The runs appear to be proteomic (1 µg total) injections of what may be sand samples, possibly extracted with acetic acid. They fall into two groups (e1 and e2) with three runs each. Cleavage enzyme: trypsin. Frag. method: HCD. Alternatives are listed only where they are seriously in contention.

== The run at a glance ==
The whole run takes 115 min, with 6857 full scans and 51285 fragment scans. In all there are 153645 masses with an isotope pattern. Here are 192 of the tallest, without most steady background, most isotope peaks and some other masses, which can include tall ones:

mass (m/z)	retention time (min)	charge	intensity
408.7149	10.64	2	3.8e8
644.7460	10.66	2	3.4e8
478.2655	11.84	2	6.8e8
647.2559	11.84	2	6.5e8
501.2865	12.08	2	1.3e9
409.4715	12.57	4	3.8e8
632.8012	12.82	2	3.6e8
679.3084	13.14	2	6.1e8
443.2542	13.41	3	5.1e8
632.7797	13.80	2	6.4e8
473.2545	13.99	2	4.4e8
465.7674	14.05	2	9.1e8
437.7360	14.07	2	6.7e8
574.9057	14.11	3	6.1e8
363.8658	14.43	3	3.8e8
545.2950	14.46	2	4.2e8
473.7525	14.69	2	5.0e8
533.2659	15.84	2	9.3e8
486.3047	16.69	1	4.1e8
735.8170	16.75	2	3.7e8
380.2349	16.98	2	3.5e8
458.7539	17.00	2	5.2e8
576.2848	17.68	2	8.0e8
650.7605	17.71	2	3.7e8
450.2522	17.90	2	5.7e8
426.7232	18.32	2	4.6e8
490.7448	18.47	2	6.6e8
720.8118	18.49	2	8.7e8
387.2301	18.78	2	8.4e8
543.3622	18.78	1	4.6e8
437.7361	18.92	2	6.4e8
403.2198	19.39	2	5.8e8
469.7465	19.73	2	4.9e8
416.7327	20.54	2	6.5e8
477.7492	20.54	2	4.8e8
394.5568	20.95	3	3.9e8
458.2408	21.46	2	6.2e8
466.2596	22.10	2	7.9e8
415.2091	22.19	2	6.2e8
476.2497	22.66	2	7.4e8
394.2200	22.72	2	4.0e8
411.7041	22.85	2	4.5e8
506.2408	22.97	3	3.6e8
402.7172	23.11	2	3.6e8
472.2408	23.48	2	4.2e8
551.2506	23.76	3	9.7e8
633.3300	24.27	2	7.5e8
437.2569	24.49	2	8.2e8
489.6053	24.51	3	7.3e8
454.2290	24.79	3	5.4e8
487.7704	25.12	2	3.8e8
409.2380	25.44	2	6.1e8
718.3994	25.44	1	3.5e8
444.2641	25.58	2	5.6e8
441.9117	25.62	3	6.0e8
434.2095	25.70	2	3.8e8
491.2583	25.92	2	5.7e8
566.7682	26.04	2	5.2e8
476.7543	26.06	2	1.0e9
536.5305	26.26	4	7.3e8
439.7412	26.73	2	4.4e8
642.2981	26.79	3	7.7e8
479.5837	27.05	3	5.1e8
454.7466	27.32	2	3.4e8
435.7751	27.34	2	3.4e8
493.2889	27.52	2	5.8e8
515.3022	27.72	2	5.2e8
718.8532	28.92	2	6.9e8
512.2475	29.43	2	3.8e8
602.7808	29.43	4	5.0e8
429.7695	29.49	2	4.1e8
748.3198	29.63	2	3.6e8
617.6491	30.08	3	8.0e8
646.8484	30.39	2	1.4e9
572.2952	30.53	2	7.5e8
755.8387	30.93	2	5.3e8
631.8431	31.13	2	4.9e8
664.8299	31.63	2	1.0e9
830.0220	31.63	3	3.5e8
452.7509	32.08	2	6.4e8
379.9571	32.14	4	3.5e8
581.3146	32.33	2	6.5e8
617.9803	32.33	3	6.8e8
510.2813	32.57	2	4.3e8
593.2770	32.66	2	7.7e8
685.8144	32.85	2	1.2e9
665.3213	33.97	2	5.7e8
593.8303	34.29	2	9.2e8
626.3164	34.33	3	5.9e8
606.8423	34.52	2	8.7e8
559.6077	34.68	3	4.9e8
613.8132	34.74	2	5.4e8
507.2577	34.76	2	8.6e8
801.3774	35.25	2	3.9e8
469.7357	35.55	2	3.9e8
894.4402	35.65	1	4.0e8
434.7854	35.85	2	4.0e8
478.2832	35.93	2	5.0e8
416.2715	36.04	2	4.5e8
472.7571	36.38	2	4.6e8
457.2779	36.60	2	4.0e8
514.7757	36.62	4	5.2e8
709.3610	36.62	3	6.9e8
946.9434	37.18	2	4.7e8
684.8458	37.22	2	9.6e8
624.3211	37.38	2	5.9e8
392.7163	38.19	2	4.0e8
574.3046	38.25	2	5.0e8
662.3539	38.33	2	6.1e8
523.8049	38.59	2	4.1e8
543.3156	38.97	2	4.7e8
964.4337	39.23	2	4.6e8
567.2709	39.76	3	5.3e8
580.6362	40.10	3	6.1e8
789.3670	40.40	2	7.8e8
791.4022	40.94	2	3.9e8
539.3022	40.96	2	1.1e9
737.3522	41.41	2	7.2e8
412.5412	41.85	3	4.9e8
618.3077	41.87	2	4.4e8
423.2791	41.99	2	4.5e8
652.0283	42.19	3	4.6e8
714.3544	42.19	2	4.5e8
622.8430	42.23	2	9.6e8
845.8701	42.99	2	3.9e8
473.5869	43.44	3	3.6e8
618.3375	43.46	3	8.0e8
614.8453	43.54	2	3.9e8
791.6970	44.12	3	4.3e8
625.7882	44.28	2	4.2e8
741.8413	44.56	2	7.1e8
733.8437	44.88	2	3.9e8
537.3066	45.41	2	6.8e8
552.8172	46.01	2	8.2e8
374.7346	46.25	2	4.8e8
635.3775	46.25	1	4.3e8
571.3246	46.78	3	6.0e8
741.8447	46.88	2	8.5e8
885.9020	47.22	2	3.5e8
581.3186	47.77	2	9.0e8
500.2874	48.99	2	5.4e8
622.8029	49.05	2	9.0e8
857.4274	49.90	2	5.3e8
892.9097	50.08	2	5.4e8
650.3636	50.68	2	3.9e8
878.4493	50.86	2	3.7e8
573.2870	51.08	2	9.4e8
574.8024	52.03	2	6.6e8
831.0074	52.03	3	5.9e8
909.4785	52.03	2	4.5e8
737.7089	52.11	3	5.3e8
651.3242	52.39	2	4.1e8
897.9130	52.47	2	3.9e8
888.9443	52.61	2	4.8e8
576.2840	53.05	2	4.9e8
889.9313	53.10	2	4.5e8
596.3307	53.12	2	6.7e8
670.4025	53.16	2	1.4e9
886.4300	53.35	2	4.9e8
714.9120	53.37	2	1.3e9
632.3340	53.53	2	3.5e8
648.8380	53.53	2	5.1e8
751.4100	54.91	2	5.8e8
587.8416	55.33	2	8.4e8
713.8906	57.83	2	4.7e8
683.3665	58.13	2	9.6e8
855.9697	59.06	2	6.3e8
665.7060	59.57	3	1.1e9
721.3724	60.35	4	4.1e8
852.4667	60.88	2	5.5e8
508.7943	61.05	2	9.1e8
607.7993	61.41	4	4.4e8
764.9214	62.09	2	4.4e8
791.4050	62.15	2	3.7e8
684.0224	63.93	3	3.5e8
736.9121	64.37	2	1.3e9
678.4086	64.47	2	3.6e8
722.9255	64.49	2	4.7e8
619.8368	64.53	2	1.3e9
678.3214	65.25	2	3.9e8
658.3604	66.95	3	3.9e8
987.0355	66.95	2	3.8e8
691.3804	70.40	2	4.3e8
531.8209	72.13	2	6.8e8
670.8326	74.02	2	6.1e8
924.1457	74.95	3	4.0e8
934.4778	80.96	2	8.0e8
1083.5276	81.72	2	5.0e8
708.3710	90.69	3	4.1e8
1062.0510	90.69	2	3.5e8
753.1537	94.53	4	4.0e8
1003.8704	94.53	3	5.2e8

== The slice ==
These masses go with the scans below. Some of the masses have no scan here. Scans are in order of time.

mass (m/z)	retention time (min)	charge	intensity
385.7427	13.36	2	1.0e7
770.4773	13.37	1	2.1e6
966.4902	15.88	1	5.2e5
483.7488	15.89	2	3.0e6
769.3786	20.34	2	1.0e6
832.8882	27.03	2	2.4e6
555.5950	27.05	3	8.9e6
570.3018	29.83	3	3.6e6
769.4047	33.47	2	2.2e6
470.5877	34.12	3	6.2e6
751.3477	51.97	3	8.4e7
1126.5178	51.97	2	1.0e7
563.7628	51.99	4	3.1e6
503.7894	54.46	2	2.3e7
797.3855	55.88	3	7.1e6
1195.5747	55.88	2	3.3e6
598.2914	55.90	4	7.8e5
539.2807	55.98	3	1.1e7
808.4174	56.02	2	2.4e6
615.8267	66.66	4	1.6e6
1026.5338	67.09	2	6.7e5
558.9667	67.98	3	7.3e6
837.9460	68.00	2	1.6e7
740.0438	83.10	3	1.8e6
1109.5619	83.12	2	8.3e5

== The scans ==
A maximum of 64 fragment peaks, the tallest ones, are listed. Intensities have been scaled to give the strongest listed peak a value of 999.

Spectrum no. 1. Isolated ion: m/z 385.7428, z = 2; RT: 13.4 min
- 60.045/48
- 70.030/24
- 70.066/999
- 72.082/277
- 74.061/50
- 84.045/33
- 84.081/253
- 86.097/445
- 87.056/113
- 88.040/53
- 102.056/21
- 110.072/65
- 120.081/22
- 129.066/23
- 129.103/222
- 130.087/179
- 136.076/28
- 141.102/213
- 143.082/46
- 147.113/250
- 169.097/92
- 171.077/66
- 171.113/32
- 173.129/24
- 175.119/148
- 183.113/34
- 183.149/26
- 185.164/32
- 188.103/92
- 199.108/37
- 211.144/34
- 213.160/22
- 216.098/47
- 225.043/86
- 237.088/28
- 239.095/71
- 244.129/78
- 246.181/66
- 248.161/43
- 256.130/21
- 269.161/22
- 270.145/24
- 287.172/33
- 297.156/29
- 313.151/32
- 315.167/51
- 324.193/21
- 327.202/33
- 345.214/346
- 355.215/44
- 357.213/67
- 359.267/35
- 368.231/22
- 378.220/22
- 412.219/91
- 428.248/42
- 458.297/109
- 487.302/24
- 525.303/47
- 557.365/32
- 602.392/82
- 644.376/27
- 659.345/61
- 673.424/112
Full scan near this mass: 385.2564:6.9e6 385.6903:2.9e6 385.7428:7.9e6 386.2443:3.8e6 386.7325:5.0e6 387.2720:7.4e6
Match: PASGVLVK (0.99)
Peak annotations:
- 60.045/48 immonium S
- 70.030/24 unassigned
- 70.066/999 immonium P
- 72.082/277 immonium V
- 74.061/50 unassigned
- 84.045/33 unassigned
- 84.081/253 immonium K-NH3
- 86.097/445 immonium L/I
- 87.056/113 unassigned
- 88.040/53 unassigned
- 102.056/21 unassigned
- 110.072/65 unassigned
- 120.081/22 unassigned
- 129.066/23 unassigned
- 129.103/222 y1-H2O
- 130.087/179 y1-NH3
- 136.076/28 unassigned
- 141.102/213 a2
- 143.082/46 unassigned
- 147.113/250 y1
- 169.097/92 b2
- 171.077/66 unassigned
- 171.113/32 unassigned
- 173.129/24 unassigned
- 175.119/148 unassigned
- 183.113/34 unassigned
- 183.149/26 unassigned
- 185.164/32 int(VL-CO)
- 188.103/92 unassigned
- 199.108/37 unassigned
- 211.144/34 unassigned
- 213.160/22 int(VL)
- 216.098/47 int(ASG)
- 225.043/86 unassigned
- 237.088/28 unassigned
- 239.095/71 unassigned
- 244.129/78 int(SGV)
- 246.181/66 y2
- 248.161/43 unassigned
- 256.130/21 b3
- 269.161/22 unassigned
- 270.145/24 unassigned
- 287.172/33 unassigned
- 297.156/29 unassigned
- 313.151/32 b4
- 315.167/51 int(ASGV)
- 324.193/21 unassigned
- 327.202/33 unassigned
- 345.214/346 unassigned
- 355.215/44 unassigned
- 357.213/67 int(SGVL)
- 359.267/35 y3
- 368.231/22 unassigned
- 378.220/22 unassigned
- 412.219/91 b5
- 428.248/42 unassigned
- 458.297/109 unassigned
- 487.302/24 unassigned
- 525.303/47 b6
- 557.365/32 unassigned
- 602.392/82 y6
- 644.376/27 unassigned
- 659.345/61 unassigned
- 673.424/112 y7

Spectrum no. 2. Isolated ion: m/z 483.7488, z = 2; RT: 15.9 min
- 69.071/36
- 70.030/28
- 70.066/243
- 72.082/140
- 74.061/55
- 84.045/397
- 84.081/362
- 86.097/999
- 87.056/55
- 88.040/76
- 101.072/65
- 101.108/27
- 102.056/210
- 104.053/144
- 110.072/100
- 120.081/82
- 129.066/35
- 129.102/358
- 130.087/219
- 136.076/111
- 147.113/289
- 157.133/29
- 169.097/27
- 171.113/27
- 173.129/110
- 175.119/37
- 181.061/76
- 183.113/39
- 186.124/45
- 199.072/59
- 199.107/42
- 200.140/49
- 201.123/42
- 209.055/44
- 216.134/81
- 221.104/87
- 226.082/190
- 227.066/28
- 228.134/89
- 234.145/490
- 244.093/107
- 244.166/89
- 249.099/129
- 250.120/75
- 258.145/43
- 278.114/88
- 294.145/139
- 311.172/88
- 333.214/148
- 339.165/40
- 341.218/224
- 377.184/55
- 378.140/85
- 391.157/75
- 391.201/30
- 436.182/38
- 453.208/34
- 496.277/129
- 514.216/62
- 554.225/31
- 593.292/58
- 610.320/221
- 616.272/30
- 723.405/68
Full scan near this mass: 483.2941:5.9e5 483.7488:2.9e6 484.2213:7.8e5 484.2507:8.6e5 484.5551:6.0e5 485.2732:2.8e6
Match: ENINYVSK (0.99)
Peak annotations:
- 69.071/36 unassigned
- 70.030/28 unassigned
- 70.066/243 unassigned
- 72.082/140 immonium V
- 74.061/55 unassigned
- 84.045/397 immonium E-H2O
- 84.081/362 immonium K-NH3
- 86.097/999 immonium L/I
- 87.056/55 immonium N
- 88.040/76 unassigned
- 101.072/65 unassigned
- 101.108/27 immonium K
- 102.056/210 a1
- 104.053/144 unassigned
- 110.072/100 unassigned
- 120.081/82 unassigned
- 129.066/35 unassigned
- 129.102/358 y1-H2O
- 130.087/219 y1-NH3
- 136.076/111 immonium Y
- 147.113/289 y1
- 157.133/29 unassigned
- 169.097/27 unassigned
- 171.113/27 unassigned
- 173.129/110 unassigned
- 175.119/37 unassigned
- 181.061/76 unassigned
- 183.113/39 unassigned
- 186.124/45 unassigned
- 199.072/59 unassigned
- 199.107/42 unassigned
- 200.140/49 int(NI-CO)
- 201.123/42 unassigned
- 209.055/44 unassigned
- 216.134/81 y2-H2O
- 221.104/87 unassigned
- 226.082/190 b2-H2O
- 227.066/28 b2-NH3
- 228.134/89 int(NI)
- 234.145/490 y2
- 244.093/107 b2
- 244.166/89 unassigned
- 249.099/129 unassigned
- 250.120/75 int(NY-CO)
- 258.145/43 unassigned
- 278.114/88 int(NY)
- 294.145/139 unassigned
- 311.172/88 unassigned
- 333.214/148 y3
- 339.165/40 b3-H2O
- 341.218/224 unassigned
- 377.184/55 int(NYV)
- 378.140/85 unassigned
- 391.157/75 unassigned
- 391.201/30 int(INY)
- 436.182/38 unassigned
- 453.208/34 b4-H2O
- 496.277/129 y4
- 514.216/62 unassigned
- 554.225/31 unassigned
- 593.292/58 y5-NH3
- 610.320/221 y5
- 616.272/30 b5-H2O
- 723.405/68 y6

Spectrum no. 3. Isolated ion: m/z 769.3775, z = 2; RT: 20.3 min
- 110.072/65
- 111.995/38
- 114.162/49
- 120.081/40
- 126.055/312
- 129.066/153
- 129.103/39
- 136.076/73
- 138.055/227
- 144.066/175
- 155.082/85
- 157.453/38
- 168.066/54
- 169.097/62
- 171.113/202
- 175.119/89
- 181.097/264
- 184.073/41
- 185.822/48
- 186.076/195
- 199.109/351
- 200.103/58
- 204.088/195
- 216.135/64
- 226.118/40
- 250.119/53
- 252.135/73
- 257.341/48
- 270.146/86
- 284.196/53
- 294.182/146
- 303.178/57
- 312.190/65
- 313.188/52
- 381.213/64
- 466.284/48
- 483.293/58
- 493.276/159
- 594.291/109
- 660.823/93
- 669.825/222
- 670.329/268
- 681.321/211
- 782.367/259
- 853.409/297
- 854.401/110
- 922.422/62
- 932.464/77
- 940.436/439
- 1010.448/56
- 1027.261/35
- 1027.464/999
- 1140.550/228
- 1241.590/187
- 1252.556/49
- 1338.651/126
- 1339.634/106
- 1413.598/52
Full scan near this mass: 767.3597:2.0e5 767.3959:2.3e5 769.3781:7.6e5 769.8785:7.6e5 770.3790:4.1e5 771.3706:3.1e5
Match: GAAPTISSATSSASSSR (0.99)
Peak annotations:
- 110.072/65 unassigned
- 111.995/38 unassigned
- 114.162/49 unassigned
- 120.081/40 unassigned
- 126.055/312 unassigned
- 129.066/153 b2
- 129.103/39 unassigned
- 136.076/73 unassigned
- 138.055/227 unassigned
- 144.066/175 unassigned
- 155.082/85 unassigned
- 157.453/38 unassigned
- 168.066/54 unassigned
- 169.097/62 int(AP)
- 171.113/202 int(PT-CO)
- 175.119/89 y1
- 181.097/264 int(PT-H2O)
- 184.073/41 unassigned
- 185.822/48 unassigned
- 186.076/195 unassigned
- 199.109/351 int(PT)
- 200.103/58 b3
- 204.088/195 unassigned
- 216.135/64 unassigned
- 226.118/40 unassigned
- 250.119/53 unassigned
- 252.135/73 int(APT-H2O)
- 257.341/48 unassigned
- 270.146/86 int(APT)
- 284.196/53 unassigned
- 294.182/146 int(PTI-H2O)
- 303.178/57 unassigned
- 312.190/65 int(PTI)
- 313.188/52 unassigned
- 381.213/64 unassigned
- 466.284/48 unassigned
- 483.293/58 unassigned
- 493.276/159 b6-H2O
- 594.291/109 y6
- 660.823/93 y14-H2O²⁺
- 669.825/222 y14²⁺
- 670.329/268 y14²⁺ iso1
- 681.321/211 y7
- 782.367/259 y8
- 853.409/297 y9
- 854.401/110 unassigned
- 922.422/62 y10-H2O
- 932.464/77 unassigned
- 940.436/439 y10
- 1010.448/56 y11-NH3
- 1027.261/35 unassigned
- 1027.464/999 y11
- 1140.550/228 y12
- 1241.590/187 y13
- 1252.556/49 unassigned
- 1338.651/126 y14
- 1339.634/106 unassigned
- 1413.598/52 unassigned

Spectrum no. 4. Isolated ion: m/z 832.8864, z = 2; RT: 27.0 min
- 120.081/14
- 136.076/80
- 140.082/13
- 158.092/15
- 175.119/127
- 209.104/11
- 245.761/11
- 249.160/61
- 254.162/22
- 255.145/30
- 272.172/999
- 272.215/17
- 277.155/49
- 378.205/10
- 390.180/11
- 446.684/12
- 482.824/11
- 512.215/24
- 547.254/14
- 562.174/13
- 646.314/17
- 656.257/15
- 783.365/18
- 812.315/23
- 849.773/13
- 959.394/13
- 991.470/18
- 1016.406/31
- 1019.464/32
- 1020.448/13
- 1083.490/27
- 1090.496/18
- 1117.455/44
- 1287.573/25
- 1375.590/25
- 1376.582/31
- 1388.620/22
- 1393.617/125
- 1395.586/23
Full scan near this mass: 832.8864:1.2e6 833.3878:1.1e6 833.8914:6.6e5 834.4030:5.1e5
Match: YLTGFGNEHATSDPR (0.99)
Peak annotations:
- 120.081/14 immonium F
- 136.076/80 immonium Y
- 140.082/13 unassigned
- 158.092/15 y1-NH3
- 175.119/127 y1
- 209.104/11 int(HA)
- 245.761/11 unassigned
- 249.160/61 a2
- 254.162/22 y2-H2O
- 255.145/30 y2-NH3
- 272.172/999 y2
- 272.215/17 unassigned
- 277.155/49 b2
- 378.205/10 b3
- 390.180/11 unassigned
- 446.684/12 unassigned
- 482.824/11 unassigned
- 512.215/24 unassigned
- 547.254/14 unassigned
- 562.174/13 unassigned
- 646.314/17 y6
- 656.257/15 unassigned
- 783.365/18 y7
- 812.315/23 unassigned
- 849.773/13 unassigned
- 959.394/13 unassigned
- 991.470/18 a9
- 1016.406/31 unassigned
- 1019.464/32 b9
- 1020.448/13 unassigned
- 1083.490/27 y10
- 1090.496/18 b10
- 1117.455/44 unassigned
- 1287.573/25 y12
- 1375.590/25 b13-H2O
- 1376.582/31 b13-NH3
- 1388.620/22 y13
- 1393.617/125 b13
- 1395.586/23 unassigned

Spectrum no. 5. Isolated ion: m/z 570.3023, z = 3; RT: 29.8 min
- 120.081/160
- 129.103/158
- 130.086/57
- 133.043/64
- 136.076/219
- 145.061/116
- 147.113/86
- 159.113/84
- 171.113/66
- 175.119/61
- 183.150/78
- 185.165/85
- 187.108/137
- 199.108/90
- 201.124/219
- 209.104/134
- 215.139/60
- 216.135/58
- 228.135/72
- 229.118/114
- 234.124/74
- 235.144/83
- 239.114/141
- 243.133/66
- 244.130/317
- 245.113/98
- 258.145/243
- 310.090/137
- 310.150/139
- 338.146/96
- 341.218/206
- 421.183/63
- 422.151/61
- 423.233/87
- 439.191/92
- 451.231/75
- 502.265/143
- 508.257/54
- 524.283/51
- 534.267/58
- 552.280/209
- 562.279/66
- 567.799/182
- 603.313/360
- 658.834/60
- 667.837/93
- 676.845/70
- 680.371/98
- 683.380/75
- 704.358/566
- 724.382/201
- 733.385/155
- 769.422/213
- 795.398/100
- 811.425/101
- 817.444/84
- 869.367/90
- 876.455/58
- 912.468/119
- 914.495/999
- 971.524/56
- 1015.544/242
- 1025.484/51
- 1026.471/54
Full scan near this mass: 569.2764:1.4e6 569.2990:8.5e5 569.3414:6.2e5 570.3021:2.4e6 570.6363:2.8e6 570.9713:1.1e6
Match: SGVLEAHTPITTTRPE (0.99)
Peak annotations:
- 120.081/160 unassigned
- 129.103/158 unassigned
- 130.086/57 unassigned
- 133.043/64 unassigned
- 136.076/219 unassigned
- 145.061/116 b2
- 147.113/86 unassigned
- 159.113/84 unassigned
- 171.113/66 int(TP-CO)
- 175.119/61 unassigned
- 183.150/78 unassigned
- 185.165/85 unassigned
- 187.108/137 unassigned
- 199.108/90 int(TP)
- 201.124/219 unassigned
- 209.104/134 int(AH)
- 215.139/60 int(IT)
- 216.135/58 a3
- 228.135/72 unassigned
- 229.118/114 unassigned
- 234.124/74 unassigned
- 235.144/83 unassigned
- 239.114/141 int(HT)
- 243.133/66 int(LE)
- 244.130/317 b3
- 245.113/98 y2
- 258.145/243 unassigned
- 310.090/137 unassigned
- 310.150/139 int(AHT)
- 338.146/96 int(EAH)
- 341.218/206 unassigned
- 421.183/63 unassigned
- 422.151/61 unassigned
- 423.233/87 unassigned
- 439.191/92 int(EAHT)
- 451.231/75 int(LEAH)
- 502.265/143 y4
- 508.257/54 unassigned
- 524.283/51 unassigned
- 534.267/58 unassigned
- 552.280/209 unassigned
- 562.279/66 unassigned
- 567.799/182 y10-H2O²⁺
- 603.313/360 y5
- 658.834/60 unassigned
- 667.837/93 y12-H2O²⁺
- 676.845/70 y12²⁺
- 680.371/98 unassigned
- 683.380/75 unassigned
- 704.358/566 y6
- 724.382/201 b14-NH3²⁺
- 733.385/155 y13²⁺
- 769.422/213 unassigned
- 795.398/100 b8
- 811.425/101 y15²⁺
- 817.444/84 y7
- 869.367/90 unassigned
- 876.455/58 unassigned
- 912.468/119 unassigned
- 914.495/999 y8
- 971.524/56 unassigned
- 1015.544/242 y9
- 1025.484/51 unassigned
- 1026.471/54 unassigned

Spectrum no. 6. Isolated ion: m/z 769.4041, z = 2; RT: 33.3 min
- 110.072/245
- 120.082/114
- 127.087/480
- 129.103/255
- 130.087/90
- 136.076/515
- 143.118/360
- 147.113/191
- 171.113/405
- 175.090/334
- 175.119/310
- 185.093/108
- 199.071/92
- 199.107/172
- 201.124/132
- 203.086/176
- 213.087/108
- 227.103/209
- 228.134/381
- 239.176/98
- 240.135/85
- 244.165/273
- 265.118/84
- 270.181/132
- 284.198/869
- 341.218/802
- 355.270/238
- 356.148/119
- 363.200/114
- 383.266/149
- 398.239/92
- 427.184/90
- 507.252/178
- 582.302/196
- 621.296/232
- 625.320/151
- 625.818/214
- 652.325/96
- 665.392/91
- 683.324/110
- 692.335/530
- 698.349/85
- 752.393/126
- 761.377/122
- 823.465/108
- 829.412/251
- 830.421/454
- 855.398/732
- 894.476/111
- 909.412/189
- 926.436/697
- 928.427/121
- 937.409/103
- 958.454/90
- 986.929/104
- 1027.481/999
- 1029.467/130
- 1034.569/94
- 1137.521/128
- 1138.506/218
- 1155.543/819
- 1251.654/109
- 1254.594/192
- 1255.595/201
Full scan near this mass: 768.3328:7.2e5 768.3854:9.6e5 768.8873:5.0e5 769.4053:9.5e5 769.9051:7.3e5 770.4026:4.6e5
Match: LGIVQTAYANGSSTR (0.99)
Peak annotations:
- 110.072/245 unassigned
- 120.082/114 unassigned
- 127.087/480 unassigned
- 129.103/255 unassigned
- 130.087/90 unassigned
- 136.076/515 immonium Y
- 143.118/360 a2
- 147.113/191 unassigned
- 171.113/405 b2
- 175.090/334 unassigned
- 175.119/310 y1
- 185.093/108 unassigned
- 199.071/92 unassigned
- 199.107/172 unassigned
- 201.124/132 unassigned
- 203.086/176 unassigned
- 213.087/108 unassigned
- 227.103/209 unassigned
- 228.134/381 int(VQ)
- 239.176/98 unassigned
- 240.135/85 unassigned
- 244.165/273 unassigned
- 265.118/84 unassigned
- 270.181/132 int(GIV)
- 284.198/869 b3
- 341.218/802 int(IVQ)
- 355.270/238 a4
- 356.148/119 unassigned
- 363.200/114 y3
- 383.266/149 b4
- 398.239/92 int(GIVQ)
- 427.184/90 unassigned
- 507.252/178 y5
- 582.302/196 unassigned
- 621.296/232 y6
- 625.320/151 unassigned
- 625.818/214 unassigned
- 652.325/96 unassigned
- 665.392/91 b7-H2O
- 683.324/110 unassigned
- 692.335/530 y7
- 698.349/85 unassigned
- 752.393/126 unassigned
- 761.377/122 unassigned
- 823.465/108 unassigned
- 829.412/251 unassigned
- 830.421/454 unassigned
- 855.398/732 y8
- 894.476/111 unassigned
- 909.412/189 y9-NH3
- 926.436/697 y9
- 928.427/121 unassigned
- 937.409/103 unassigned
- 958.454/90 unassigned
- 986.929/104 unassigned
- 1027.481/999 y10
- 1029.467/130 unassigned
- 1034.569/94 unassigned
- 1137.521/128 y11-H2O
- 1138.506/218 y11-NH3
- 1155.543/819 y11
- 1251.654/109 unassigned
- 1254.594/192 unassigned
- 1255.595/201 unassigned

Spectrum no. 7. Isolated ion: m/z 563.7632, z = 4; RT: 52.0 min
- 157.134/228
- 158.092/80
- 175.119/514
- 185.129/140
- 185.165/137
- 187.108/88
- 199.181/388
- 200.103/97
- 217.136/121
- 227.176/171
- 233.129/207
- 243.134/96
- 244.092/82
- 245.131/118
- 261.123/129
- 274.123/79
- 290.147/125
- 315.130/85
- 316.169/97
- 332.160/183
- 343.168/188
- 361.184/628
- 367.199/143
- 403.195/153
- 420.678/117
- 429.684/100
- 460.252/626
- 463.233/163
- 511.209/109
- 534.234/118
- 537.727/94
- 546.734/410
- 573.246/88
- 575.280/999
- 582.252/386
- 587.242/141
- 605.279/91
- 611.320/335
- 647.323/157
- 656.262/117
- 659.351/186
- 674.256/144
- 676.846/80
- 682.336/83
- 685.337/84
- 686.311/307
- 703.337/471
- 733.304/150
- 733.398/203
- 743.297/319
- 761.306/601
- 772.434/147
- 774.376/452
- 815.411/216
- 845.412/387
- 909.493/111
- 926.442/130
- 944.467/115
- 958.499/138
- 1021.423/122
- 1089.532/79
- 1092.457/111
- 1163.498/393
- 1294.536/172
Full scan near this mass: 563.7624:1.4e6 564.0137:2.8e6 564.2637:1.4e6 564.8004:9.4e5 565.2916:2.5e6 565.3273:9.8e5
Match: ADRDESSPYAAMLAAQDVADR (0.99)
Peak annotations:
- 157.134/228 int(LA-CO)
- 158.092/80 y1-NH3
- 175.119/514 y1
- 185.129/140 int(LA)
- 185.165/137 unassigned
- 187.108/88 unassigned
- 199.181/388 unassigned
- 200.103/97 int(AQ)
- 217.136/121 int(ML-CO)
- 227.176/171 unassigned
- 233.129/207 int(PY-CO)
- 243.134/96 unassigned
- 244.092/82 int(QD)
- 245.131/118 int(ML)
- 261.123/129 int(PY)
- 274.123/79 int(AAM)
- 290.147/125 y2
- 315.130/85 int(AQD)
- 316.169/97 int(AML)
- 332.160/183 int(PYA)
- 343.168/188 unassigned
- 361.184/628 y3
- 367.199/143 unassigned
- 403.195/153 int(PYAA)
- 420.678/117 b8-H2O²⁺
- 429.684/100 b8²⁺
- 460.252/626 y4
- 463.233/163 unassigned
- 511.209/109 unassigned
- 534.234/118 unassigned
- 537.727/94 b10-H2O²⁺
- 546.734/410 b10²⁺
- 573.246/88 b11-H2O²⁺
- 575.280/999 y5
- 582.252/386 b11²⁺
- 587.242/141 b5
- 605.279/91 unassigned
- 611.320/335 unassigned
- 647.323/157 int(PYAAML)
- 656.262/117 b6-H2O
- 659.351/186 unassigned
- 674.256/144 unassigned
- 676.846/80 unassigned
- 682.336/83 unassigned
- 685.337/84 unassigned
- 686.311/307 y6-NH3
- 703.337/471 y6
- 733.304/150 unassigned
- 733.398/203 unassigned
- 743.297/319 b7-H2O
- 761.306/601 b7
- 772.434/147 unassigned
- 774.376/452 y7
- 815.411/216 unassigned
- 845.412/387 y8
- 909.493/111 unassigned
- 926.442/130 unassigned
- 944.467/115 unassigned
- 958.499/138 y9
- 1021.423/122 b9
- 1089.532/79 y10
- 1092.457/111 b10
- 1163.498/393 b11
- 1294.536/172 b12

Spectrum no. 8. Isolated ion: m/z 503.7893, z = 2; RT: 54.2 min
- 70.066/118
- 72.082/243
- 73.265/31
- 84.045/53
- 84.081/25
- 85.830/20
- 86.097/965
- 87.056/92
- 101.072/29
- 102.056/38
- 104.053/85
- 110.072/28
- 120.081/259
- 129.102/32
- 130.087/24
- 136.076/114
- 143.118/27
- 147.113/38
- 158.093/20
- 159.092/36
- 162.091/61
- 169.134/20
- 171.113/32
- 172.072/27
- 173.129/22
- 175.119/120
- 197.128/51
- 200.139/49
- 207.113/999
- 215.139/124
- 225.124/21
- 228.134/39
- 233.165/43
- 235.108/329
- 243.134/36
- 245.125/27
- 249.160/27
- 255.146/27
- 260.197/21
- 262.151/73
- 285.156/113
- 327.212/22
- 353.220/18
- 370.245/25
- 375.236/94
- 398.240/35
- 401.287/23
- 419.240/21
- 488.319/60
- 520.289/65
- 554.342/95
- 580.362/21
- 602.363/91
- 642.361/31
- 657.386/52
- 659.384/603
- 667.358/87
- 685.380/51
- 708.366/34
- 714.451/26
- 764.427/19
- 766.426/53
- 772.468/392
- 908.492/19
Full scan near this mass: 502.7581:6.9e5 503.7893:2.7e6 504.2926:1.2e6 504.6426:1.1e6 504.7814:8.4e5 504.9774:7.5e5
Match: SFIGNLISR (0.99)
Peak annotations:
- 70.066/118 unassigned
- 72.082/243 unassigned
- 73.265/31 unassigned
- 84.045/53 unassigned
- 84.081/25 unassigned
- 85.830/20 unassigned
- 86.097/965 immonium L/I
- 87.056/92 immonium N
- 101.072/29 unassigned
- 102.056/38 unassigned
- 104.053/85 unassigned
- 110.072/28 unassigned
- 120.081/259 immonium F
- 129.102/32 unassigned
- 130.087/24 unassigned
- 136.076/114 unassigned
- 143.118/27 int(IG-CO)
- 147.113/38 unassigned
- 158.093/20 y1-NH3
- 159.092/36 unassigned
- 162.091/61 unassigned
- 169.134/20 unassigned
- 171.113/32 int(IG)
- 172.072/27 int(GN)
- 173.129/22 unassigned
- 175.119/120 y1
- 197.128/51 unassigned
- 200.139/49 int(NL-CO)
- 207.113/999 a2
- 215.139/124 unassigned
- 225.124/21 unassigned
- 228.134/39 int(NL)
- 233.165/43 unassigned
- 235.108/329 b2
- 243.134/36 unassigned
- 245.125/27 y2-NH3
- 249.160/27 unassigned
- 255.146/27 unassigned
- 260.197/21 unassigned
- 262.151/73 y2
- 285.156/113 int(IGN)
- 327.212/22 unassigned
- 353.220/18 unassigned
- 370.245/25 unassigned
- 375.236/94 y3
- 398.240/35 int(IGNL)
- 401.287/23 unassigned
- 419.240/21 unassigned
- 488.319/60 y4
- 520.289/65 unassigned
- 554.342/95 unassigned
- 580.362/21 unassigned
- 602.363/91 y5
- 642.361/31 y6-NH3
- 657.386/52 unassigned
- 659.384/603 y6
- 667.358/87 unassigned
- 685.380/51 unassigned
- 708.366/34 unassigned
- 714.451/26 unassigned
- 764.427/19 unassigned
- 766.426/53 unassigned
- 772.468/392 y7
- 908.492/19 unassigned

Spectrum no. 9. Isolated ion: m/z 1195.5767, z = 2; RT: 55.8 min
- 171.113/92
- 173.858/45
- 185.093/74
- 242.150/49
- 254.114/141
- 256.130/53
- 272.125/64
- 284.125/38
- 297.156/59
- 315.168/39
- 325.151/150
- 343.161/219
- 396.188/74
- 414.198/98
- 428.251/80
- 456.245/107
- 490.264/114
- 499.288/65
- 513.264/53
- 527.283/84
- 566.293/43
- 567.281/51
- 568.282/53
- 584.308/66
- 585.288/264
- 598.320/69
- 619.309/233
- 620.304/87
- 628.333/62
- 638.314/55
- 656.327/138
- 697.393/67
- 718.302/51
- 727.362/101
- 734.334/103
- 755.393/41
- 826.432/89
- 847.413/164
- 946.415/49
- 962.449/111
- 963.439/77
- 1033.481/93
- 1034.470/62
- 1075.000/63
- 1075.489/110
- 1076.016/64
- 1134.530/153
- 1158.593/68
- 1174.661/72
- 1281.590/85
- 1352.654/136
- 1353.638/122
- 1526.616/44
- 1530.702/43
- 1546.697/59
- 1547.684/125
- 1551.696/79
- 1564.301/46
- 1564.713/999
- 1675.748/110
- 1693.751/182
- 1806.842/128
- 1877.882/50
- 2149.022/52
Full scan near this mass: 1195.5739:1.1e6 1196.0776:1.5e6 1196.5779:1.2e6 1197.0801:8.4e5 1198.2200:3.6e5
Match: AVAPSSALEPDAFTADLDENQTK (0.99)
Peak annotations:
- 171.113/92 b2
- 173.858/45 unassigned
- 185.093/74 int(PS)
- 242.150/49 b3
- 254.114/141 int(PSS-H2O)
- 256.130/53 int(APS)
- 272.125/64 int(PSS)
- 284.125/38 int(PDA)
- 297.156/59 unassigned
- 315.168/39 unassigned
- 325.151/150 unassigned
- 343.161/219 int(APSS)
- 396.188/74 unassigned
- 414.198/98 unassigned
- 428.251/80 unassigned
- 456.245/107 int(PSSAL)
- 490.264/114 y4
- 499.288/65 unassigned
- 513.264/53 b6
- 527.283/84 unassigned
- 566.293/43 b7-H2O
- 567.281/51 unassigned
- 568.282/53 unassigned
- 584.308/66 b7
- 585.288/264 int(PSSALE)
- 598.320/69 unassigned
- 619.309/233 y5
- 620.304/87 unassigned
- 628.333/62 unassigned
- 638.314/55 unassigned
- 656.327/138 unassigned
- 697.393/67 b8
- 718.302/51 unassigned
- 727.362/101 unassigned
- 734.334/103 y6
- 755.393/41 unassigned
- 826.432/89 b9
- 847.413/164 y7
- 946.415/49 unassigned
- 962.449/111 y8
- 963.439/77 unassigned
- 1033.481/93 y9
- 1034.470/62 unassigned
- 1075.000/63 y20²⁺
- 1075.489/110 unassigned
- 1076.016/64 unassigned
- 1134.530/153 y10
- 1158.593/68 unassigned
- 1174.661/72 unassigned
- 1281.590/85 y11
- 1352.654/136 y12
- 1353.638/122 unassigned
- 1526.616/44 unassigned
- 1530.702/43 unassigned
- 1546.697/59 y14-H2O
- 1547.684/125 y14-NH3
- 1551.696/79 unassigned
- 1564.301/46 unassigned
- 1564.713/999 y14
- 1675.748/110 y15-H2O
- 1693.751/182 y15
- 1806.842/128 y16
- 1877.882/50 y17
- 2149.022/52 y20

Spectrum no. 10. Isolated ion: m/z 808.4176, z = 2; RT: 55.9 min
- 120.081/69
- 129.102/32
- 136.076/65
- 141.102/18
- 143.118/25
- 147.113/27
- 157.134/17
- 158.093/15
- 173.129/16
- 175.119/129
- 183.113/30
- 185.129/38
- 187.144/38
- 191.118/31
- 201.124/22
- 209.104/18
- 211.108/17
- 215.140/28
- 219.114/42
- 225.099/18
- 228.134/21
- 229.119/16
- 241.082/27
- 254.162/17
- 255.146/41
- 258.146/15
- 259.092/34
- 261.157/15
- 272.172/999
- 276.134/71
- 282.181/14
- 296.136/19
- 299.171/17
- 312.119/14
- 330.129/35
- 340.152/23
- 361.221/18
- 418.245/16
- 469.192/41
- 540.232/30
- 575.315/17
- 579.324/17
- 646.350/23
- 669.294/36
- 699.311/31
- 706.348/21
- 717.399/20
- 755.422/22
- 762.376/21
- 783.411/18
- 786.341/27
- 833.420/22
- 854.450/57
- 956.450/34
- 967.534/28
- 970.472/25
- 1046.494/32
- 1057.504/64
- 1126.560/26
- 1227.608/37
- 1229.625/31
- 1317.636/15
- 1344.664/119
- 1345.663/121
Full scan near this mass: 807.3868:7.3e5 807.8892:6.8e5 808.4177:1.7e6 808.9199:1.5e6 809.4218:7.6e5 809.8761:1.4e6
Match: FAGIGISHALFDDPR (0.99)
Peak annotations:
- 120.081/69 immonium F
- 129.102/32 unassigned
- 136.076/65 unassigned
- 141.102/18 unassigned
- 143.118/25 unassigned
- 147.113/27 unassigned
- 157.134/17 int(AL-CO)
- 158.093/15 y1-NH3
- 173.129/16 int(IS-CO)
- 175.119/129 y1
- 183.113/30 int(IS-H2O)
- 185.129/38 int(AL)
- 187.144/38 unassigned
- 191.118/31 a2
- 201.124/22 int(IS)
- 209.104/18 int(HA)
- 211.108/17 unassigned
- 215.140/28 unassigned
- 219.114/42 b2
- 225.099/18 int(SH)
- 228.134/21 int(GIG)
- 229.119/16 unassigned
- 241.082/27 unassigned
- 254.162/17 y2-H2O
- 255.146/41 y2-NH3
- 258.146/15 int(GIS)
- 259.092/34 unassigned
- 261.157/15 int(LF)
- 272.172/999 y2
- 276.134/71 b3
- 282.181/14 unassigned
- 296.136/19 int(SHA)
- 299.171/17 int(AGIG)
- 312.119/14 unassigned
- 330.129/35 unassigned
- 340.152/23 unassigned
- 361.221/18 unassigned
- 418.245/16 unassigned
- 469.192/41 unassigned
- 540.232/30 unassigned
- 575.315/17 unassigned
- 579.324/17 unassigned
- 646.350/23 b7
- 669.294/36 unassigned
- 699.311/31 unassigned
- 706.348/21 unassigned
- 717.399/20 unassigned
- 755.422/22 a8
- 762.376/21 y6
- 783.411/18 b8
- 786.341/27 unassigned
- 833.420/22 y7
- 854.450/57 b9
- 956.450/34 unassigned
- 967.534/28 b10
- 970.472/25 y8
- 1046.494/32 unassigned
- 1057.504/64 y9
- 1126.560/26 unassigned
- 1227.608/37 y11
- 1229.625/31 b12
- 1317.636/15 unassigned
- 1344.664/119 b13
- 1345.663/121 b13 iso1

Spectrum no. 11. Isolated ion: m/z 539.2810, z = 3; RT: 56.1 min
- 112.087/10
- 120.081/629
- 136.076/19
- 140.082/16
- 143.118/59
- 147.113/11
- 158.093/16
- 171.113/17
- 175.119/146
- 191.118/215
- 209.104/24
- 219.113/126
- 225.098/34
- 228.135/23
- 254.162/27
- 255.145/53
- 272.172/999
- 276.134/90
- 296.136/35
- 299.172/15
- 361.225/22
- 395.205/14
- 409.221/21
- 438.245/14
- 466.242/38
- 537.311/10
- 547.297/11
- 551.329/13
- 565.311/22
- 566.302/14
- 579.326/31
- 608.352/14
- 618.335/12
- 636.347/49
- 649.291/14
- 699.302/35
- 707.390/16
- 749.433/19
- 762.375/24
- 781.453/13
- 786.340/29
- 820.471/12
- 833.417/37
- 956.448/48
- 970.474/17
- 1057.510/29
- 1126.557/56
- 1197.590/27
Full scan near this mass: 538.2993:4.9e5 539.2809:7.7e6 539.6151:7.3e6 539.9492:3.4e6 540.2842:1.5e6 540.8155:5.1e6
The same neutral mass as scan 10, at another charge and at about the same time. The peaks in common include scan 10's b2, b3, y1, y2, y6, y7, y8 and y9.
Match: FAGIGISHALFDDPR (0.99)
Peak annotations:
- 112.087/10 immonium R-NH3
- 120.081/629 immonium F
- 136.076/19 unassigned
- 140.082/16 unassigned
- 143.118/59 int(GI-CO)
- 147.113/11 unassigned
- 158.093/16 y1-NH3
- 171.113/17 int(GI)
- 175.119/146 y1
- 191.118/215 a2
- 209.104/24 int(HA)
- 219.113/126 b2
- 225.098/34 int(SH)
- 228.135/23 int(GIG)
- 254.162/27 y2-H2O
- 255.145/53 y2-NH3
- 272.172/999 y2
- 276.134/90 b3
- 296.136/35 int(SHA)
- 299.172/15 int(AGIG)
- 361.225/22 unassigned
- 395.205/14 int(GISH)
- 409.221/21 int(ISHA)
- 438.245/14 unassigned
- 466.242/38 unassigned
- 537.311/10 unassigned
- 547.297/11 unassigned
- 551.329/13 unassigned
- 565.311/22 unassigned
- 566.302/14 unassigned
- 579.326/31 unassigned
- 608.352/14 unassigned
- 618.335/12 unassigned
- 636.347/49 unassigned
- 649.291/14 y5
- 699.302/35 unassigned
- 707.390/16 unassigned
- 749.433/19 unassigned
- 762.375/24 y6
- 781.453/13 unassigned
- 786.340/29 unassigned
- 820.471/12 unassigned
- 833.417/37 y7
- 956.448/48 unassigned
- 970.474/17 y8
- 1057.510/29 y9
- 1126.557/56 unassigned
- 1197.590/27 unassigned

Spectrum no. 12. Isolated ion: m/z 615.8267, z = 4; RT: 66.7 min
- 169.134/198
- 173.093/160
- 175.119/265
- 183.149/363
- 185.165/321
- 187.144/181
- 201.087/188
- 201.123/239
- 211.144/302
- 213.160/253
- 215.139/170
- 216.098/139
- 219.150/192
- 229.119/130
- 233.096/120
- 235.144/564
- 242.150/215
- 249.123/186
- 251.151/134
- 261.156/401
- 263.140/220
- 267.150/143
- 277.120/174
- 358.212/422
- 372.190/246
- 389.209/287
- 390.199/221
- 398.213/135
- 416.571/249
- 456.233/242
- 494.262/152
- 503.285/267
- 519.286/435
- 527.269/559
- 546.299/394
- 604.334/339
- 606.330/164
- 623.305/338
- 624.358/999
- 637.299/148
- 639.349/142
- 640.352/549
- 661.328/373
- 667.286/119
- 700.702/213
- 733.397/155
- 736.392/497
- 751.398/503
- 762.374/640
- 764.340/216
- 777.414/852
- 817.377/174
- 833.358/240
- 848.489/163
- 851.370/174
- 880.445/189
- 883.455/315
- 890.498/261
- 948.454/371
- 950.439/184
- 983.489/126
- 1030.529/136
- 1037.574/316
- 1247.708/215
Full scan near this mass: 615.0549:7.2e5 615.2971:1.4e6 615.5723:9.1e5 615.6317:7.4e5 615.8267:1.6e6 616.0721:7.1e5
Match: VYPPPNGWDSVPIFIHLAHGSR at M+1 (0.80); else VYPPPN(deam)GWDSVPIFIHLAHGSR (0.10)
Peak annotations (top candidate):
- 169.134/198 unassigned
- 173.093/160 unassigned
- 175.119/265 y1
- 183.149/363 unassigned
- 185.165/321 unassigned
- 187.144/181 unassigned
- 201.087/188 unassigned
- 201.123/239 unassigned
- 211.144/302 unassigned
- 213.160/253 unassigned
- 215.139/170 unassigned
- 216.098/139 unassigned
- 219.150/192 unassigned
- 229.119/130 unassigned
- 233.096/120 unassigned
- 235.144/564 a2
- 242.150/215 unassigned
- 249.123/186 unassigned
- 251.151/134 unassigned
- 261.156/401 unassigned
- 263.140/220 b2
- 267.150/143 unassigned
- 277.120/174 unassigned
- 358.212/422 int(PIF)
- 372.190/246 unassigned
- 389.209/287 y7²⁺
- 390.199/221 unassigned
- 398.213/135 unassigned
- 416.571/249 y11³⁺
- 456.233/242 y4
- 494.262/152 unassigned
- 503.285/267 unassigned
- 519.286/435 y9²⁺
- 527.269/559 y5
- 546.299/394 unassigned
- 604.334/339 unassigned
- 606.330/164 unassigned
- 623.305/338 unassigned
- 624.358/999 y11²⁺
- 637.299/148 unassigned
- 639.349/142 unassigned
- 640.352/549 y6
- 661.328/373 unassigned
- 667.286/119 int(PPNGWD)
- 700.702/213 y19³⁺
- 733.397/155 unassigned
- 736.392/497 unassigned
- 751.398/503 unassigned
- 762.374/640 unassigned
- 764.340/216 unassigned
- 777.414/852 y7
- 817.377/174 unassigned
- 833.358/240 unassigned
- 848.489/163 unassigned
- 851.370/174 unassigned
- 880.445/189 unassigned
- 883.455/315 unassigned
- 890.498/261 y8
- 948.454/371 unassigned
- 950.439/184 unassigned
- 983.489/126 unassigned
- 1030.529/136 unassigned
- 1037.574/316 y9
- 1247.708/215 y11

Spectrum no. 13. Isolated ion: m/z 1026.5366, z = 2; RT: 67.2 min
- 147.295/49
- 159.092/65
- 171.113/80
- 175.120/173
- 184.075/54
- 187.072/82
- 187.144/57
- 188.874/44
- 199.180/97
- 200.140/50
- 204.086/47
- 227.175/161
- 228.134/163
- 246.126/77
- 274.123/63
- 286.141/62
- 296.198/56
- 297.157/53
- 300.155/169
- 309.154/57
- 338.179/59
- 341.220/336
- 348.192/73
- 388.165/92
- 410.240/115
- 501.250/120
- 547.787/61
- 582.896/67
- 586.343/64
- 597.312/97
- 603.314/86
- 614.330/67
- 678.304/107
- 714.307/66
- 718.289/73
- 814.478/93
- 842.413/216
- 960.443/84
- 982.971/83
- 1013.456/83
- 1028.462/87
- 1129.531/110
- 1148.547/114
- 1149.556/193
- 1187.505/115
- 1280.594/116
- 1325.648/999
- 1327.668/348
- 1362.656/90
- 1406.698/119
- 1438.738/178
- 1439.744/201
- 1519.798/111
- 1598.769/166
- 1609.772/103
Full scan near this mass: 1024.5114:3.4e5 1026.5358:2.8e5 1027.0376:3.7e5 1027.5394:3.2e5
Match: ILNLC(cam)LPVTADYNQVYR (0.99)
Peak annotations:
- 147.295/49 unassigned
- 159.092/65 unassigned
- 171.113/80 unassigned
- 175.120/173 y1
- 184.075/54 unassigned
- 187.072/82 int(AD)
- 187.144/57 unassigned
- 188.874/44 unassigned
- 199.180/97 a2
- 200.140/50 int(LN-CO)
- 204.086/47 unassigned
- 227.175/161 b2
- 228.134/163 int(LN)
- 246.126/77 int(LC(cam)-CO)
- 274.123/63 int(LC(cam))
- 286.141/62 unassigned
- 296.198/56 unassigned
- 297.157/53 unassigned
- 300.155/169 unassigned
- 309.154/57 unassigned
- 338.179/59 y2
- 341.220/336 b3
- 348.192/73 unassigned
- 388.165/92 int(NLC(cam))
- 410.240/115 unassigned
- 501.250/120 int(LNLC(cam))
- 547.787/61 unassigned
- 582.896/67 unassigned
- 586.343/64 unassigned
- 597.312/97 b5-NH3
- 603.314/86 unassigned
- 614.330/67 b5
- 678.304/107 unassigned
- 714.307/66 unassigned
- 718.289/73 unassigned
- 814.478/93 unassigned
- 842.413/216 y6
- 960.443/84 unassigned
- 982.971/83 unassigned
- 1013.456/83 unassigned
- 1028.462/87 y8
- 1129.531/110 y9
- 1148.547/114 unassigned
- 1149.556/193 unassigned
- 1187.505/115 unassigned
- 1280.594/116 unassigned
- 1325.648/999 y11
- 1327.668/348 unassigned
- 1362.656/90 unassigned
- 1406.698/119 unassigned
- 1438.738/178 y12
- 1439.744/201 y12 iso1
- 1519.798/111 unassigned
- 1598.769/166 y13
- 1609.772/103 unassigned

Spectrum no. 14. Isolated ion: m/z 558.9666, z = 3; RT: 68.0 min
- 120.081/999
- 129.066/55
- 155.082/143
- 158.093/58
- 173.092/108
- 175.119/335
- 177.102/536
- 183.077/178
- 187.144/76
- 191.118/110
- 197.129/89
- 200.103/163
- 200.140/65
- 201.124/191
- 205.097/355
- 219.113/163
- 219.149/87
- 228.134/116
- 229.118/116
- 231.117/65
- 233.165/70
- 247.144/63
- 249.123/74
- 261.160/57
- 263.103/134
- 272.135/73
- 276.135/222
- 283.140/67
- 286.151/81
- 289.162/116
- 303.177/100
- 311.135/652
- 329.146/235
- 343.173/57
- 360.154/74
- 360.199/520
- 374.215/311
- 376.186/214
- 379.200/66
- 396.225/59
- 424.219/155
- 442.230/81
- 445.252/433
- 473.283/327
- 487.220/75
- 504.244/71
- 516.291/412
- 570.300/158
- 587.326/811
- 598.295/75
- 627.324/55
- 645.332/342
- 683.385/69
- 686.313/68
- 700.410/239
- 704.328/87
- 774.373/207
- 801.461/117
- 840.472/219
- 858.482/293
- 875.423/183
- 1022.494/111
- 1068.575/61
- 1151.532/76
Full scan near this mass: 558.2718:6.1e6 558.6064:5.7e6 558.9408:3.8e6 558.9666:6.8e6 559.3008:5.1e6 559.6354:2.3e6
Match: EAQLFDIGTLNLANR (0.99)
Peak annotations:
- 120.081/999 immonium F
- 129.066/55 unassigned
- 155.082/143 unassigned
- 158.093/58 y1-NH3
- 173.092/108 a2
- 175.119/335 y1
- 177.102/536 unassigned
- 183.077/178 b2-H2O
- 187.144/76 unassigned
- 191.118/110 unassigned
- 197.129/89 unassigned
- 200.103/163 int(AQ)
- 200.140/65 int(LN-CO)
- 201.124/191 int(DI-CO)
- 205.097/355 unassigned
- 219.113/163 unassigned
- 219.149/87 unassigned
- 228.134/116 int(LN)
- 229.118/116 int(DI)
- 231.117/65 unassigned
- 233.165/70 int(LF-CO)
- 247.144/63 unassigned
- 249.123/74 unassigned
- 261.160/57 int(LF)
- 263.103/134 int(FD)
- 272.135/73 y2-NH3
- 276.135/222 unassigned
- 283.140/67 unassigned
- 286.151/81 unassigned
- 289.162/116 y2
- 303.177/100 unassigned
- 311.135/652 b3-H2O
- 329.146/235 b3
- 343.173/57 y3-NH3
- 360.154/74 unassigned
- 360.199/520 y3
- 374.215/311 unassigned
- 376.186/214 int(LFD)
- 379.200/66 unassigned
- 396.225/59 unassigned
- 424.219/155 b4-H2O
- 442.230/81 b4
- 445.252/433 unassigned
- 473.283/327 y4
- 487.220/75 unassigned
- 504.244/71 int(QLFD)
- 516.291/412 unassigned
- 570.300/158 y5-NH3
- 587.326/811 y5
- 598.295/75 unassigned
- 627.324/55 unassigned
- 645.332/342 unassigned
- 683.385/69 y6-NH3
- 686.313/68 b6-H2O
- 700.410/239 y6
- 704.328/87 b6
- 774.373/207 unassigned
- 801.461/117 y7
- 840.472/219 y8-H2O
- 858.482/293 y8
- 875.423/183 unassigned
- 1022.494/111 unassigned
- 1068.575/61 y10-H2O
- 1151.532/76 unassigned

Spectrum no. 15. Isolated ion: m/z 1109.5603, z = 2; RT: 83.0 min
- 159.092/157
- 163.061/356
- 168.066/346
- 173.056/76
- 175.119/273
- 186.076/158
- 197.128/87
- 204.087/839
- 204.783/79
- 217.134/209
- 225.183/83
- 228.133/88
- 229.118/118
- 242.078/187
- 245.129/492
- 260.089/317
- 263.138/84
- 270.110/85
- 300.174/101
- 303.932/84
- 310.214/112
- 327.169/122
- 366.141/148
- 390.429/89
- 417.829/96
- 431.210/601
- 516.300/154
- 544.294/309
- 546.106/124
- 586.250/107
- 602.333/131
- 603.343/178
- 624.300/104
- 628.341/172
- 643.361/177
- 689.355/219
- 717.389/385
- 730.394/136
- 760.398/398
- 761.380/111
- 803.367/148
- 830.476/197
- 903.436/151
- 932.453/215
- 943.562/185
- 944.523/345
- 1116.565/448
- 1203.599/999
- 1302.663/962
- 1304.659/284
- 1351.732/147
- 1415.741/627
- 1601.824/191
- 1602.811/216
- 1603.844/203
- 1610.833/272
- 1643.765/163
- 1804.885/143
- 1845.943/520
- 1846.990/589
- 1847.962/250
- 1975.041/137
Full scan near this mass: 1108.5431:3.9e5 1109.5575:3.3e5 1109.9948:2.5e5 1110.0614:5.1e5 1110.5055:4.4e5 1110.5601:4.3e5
Match: DGSIPFWIVSGDAIASGEQLR (0.99)
Peak annotations:
- 159.092/157 immonium W
- 163.061/356 unassigned
- 168.066/346 unassigned
- 173.056/76 b2
- 175.119/273 y1
- 186.076/158 unassigned
- 197.128/87 unassigned
- 204.087/839 unassigned
- 204.783/79 unassigned
- 217.134/209 unassigned
- 225.183/83 unassigned
- 228.133/88 unassigned
- 229.118/118 unassigned
- 242.078/187 b3-H2O
- 245.129/492 unassigned
- 260.089/317 b3
- 263.138/84 unassigned
- 270.110/85 unassigned
- 300.174/101 unassigned
- 303.932/84 unassigned
- 310.214/112 unassigned
- 327.169/122 unassigned
- 366.141/148 unassigned
- 390.429/89 unassigned
- 417.829/96 unassigned
- 431.210/601 int(PFW)
- 516.300/154 unassigned
- 544.294/309 int(IPFW)
- 546.106/124 unassigned
- 586.250/107 unassigned
- 602.333/131 y5
- 603.343/178 unassigned
- 624.300/104 unassigned
- 628.341/172 unassigned
- 643.361/177 int(PFWIV)
- 689.355/219 y6
- 717.389/385 unassigned
- 730.394/136 int(PFWIVS)
- 760.398/398 y7
- 761.380/111 unassigned
- 803.367/148 b7
- 830.476/197 unassigned
- 903.436/151 unassigned
- 932.453/215 unassigned
- 943.562/185 unassigned
- 944.523/345 y9
- 1116.565/448 y11
- 1203.599/999 y12
- 1302.663/962 y13
- 1304.659/284 unassigned
- 1351.732/147 unassigned
- 1415.741/627 y14
- 1601.824/191 y15
- 1602.811/216 unassigned
- 1603.844/203 unassigned
- 1610.833/272 unassigned
- 1643.765/163 unassigned
- 1804.885/143 unassigned
- 1845.943/520 y17
- 1846.990/589 unassigned
- 1847.962/250 unassigned
- 1975.041/137 unassigned

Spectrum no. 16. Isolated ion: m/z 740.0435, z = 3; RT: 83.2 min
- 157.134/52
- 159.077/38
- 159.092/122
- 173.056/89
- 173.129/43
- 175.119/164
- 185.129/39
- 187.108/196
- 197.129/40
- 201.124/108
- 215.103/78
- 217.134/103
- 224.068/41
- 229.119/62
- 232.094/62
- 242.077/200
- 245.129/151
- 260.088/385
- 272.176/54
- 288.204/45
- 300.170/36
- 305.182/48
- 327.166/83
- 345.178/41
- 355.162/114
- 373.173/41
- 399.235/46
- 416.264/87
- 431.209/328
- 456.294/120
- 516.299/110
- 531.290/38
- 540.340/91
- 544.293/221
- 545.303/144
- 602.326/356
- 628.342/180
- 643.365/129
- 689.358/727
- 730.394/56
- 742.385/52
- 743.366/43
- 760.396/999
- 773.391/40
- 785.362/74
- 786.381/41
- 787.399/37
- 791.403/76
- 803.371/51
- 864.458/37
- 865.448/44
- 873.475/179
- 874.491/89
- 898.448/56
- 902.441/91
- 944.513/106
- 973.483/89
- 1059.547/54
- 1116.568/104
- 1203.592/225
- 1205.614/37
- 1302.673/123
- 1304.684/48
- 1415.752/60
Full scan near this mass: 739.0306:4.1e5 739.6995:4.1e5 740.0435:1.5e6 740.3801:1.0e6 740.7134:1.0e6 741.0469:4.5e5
Same neutral mass as scan 15, at another charge and at about the same time. Shared peaks include scan 15's y5, y6, y7, y9, y11, y12, y13 and y14.
Match: DGSIPFWIVSGDAIASGEQLR (0.99)
Peak annotations:
- 157.134/52 int(AI-CO)
- 159.077/38 int(AS)
- 159.092/122 immonium W
- 173.056/89 b2
- 173.129/43 int(SI-CO)
- 175.119/164 y1
- 185.129/39 int(AI)
- 187.108/196 int(VS)
- 197.129/40 unassigned
- 201.124/108 int(SI)
- 215.103/78 unassigned
- 217.134/103 int(PF-CO)
- 224.068/41 unassigned
- 229.119/62 unassigned
- 232.094/62 a3
- 242.077/200 b3-H2O
- 245.129/151 int(PF)
- 260.088/385 b3
- 272.176/54 int(WI-CO)
- 288.204/45 y2
- 300.170/36 int(WI)
- 305.182/48 unassigned
- 327.166/83 unassigned
- 345.178/41 y6²⁺
- 355.162/114 b4-H2O
- 373.173/41 b4
- 399.235/46 y3-NH3
- 416.264/87 y3
- 431.209/328 int(PFW)
- 456.294/120 unassigned
- 516.299/110 unassigned
- 531.290/38 unassigned
- 540.340/91 unassigned
- 544.293/221 int(IPFW)
- 545.303/144 y4
- 602.326/356 y5
- 628.342/180 unassigned
- 643.365/129 int(PFWIV)
- 689.358/727 y6
- 730.394/56 int(PFWIVS)
- 742.385/52 y7-H2O
- 743.366/43 y7-NH3
- 760.396/999 y7
- 773.391/40 unassigned
- 785.362/74 b7-H2O
- 786.381/41 unassigned
- 787.399/37 unassigned
- 791.403/76 unassigned
- 803.371/51 b7
- 864.458/37 unassigned
- 865.448/44 unassigned
- 873.475/179 y8
- 874.491/89 unassigned
- 898.448/56 b8-H2O
- 902.441/91 unassigned
- 944.513/106 y9
- 973.483/89 unassigned
- 1059.547/54 y10
- 1116.568/104 y11
- 1203.592/225 y12
- 1205.614/37 unassigned
- 1302.673/123 y13
- 1304.684/48 unassigned
- 1415.752/60 y14

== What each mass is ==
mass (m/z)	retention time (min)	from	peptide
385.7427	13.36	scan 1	PASGVLVK
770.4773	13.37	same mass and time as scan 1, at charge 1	PASGVLVK
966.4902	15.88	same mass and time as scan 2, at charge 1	ENINYVSK
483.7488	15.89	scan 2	ENINYVSK
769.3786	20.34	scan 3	GAAPTISSATSSASSSR
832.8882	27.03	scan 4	YLTGFGNEHATSDPR
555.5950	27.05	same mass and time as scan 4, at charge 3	YLTGFGNEHATSDPR
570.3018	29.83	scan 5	SGVLEAHTPITTTRPE
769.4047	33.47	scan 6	LGIVQTAYANGSSTR
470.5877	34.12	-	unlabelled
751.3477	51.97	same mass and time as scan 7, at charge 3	ADRDESSPYAAMLAAQDVADR
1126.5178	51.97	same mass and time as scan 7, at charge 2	ADRDESSPYAAMLAAQDVADR
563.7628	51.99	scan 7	ADRDESSPYAAMLAAQDVADR
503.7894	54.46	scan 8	SFIGNLISR
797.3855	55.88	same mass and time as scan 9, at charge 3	AVAPSSALEPDAFTADLDENQTK
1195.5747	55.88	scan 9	AVAPSSALEPDAFTADLDENQTK
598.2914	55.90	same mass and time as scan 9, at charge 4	AVAPSSALEPDAFTADLDENQTK
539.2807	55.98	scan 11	FAGIGISHALFDDPR
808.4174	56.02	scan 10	FAGIGISHALFDDPR
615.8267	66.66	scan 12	VYPPPNGWDSVPIFIHLAHGSR at M+1 (uncertain)
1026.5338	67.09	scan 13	ILNLC(cam)LPVTADYNQVYR
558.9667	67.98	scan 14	EAQLFDIGTLNLANR
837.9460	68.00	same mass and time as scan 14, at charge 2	EAQLFDIGTLNLANR
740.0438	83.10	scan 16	DGSIPFWIVSGDAIASGEQLR
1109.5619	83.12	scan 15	DGSIPFWIVSGDAIASGEQLR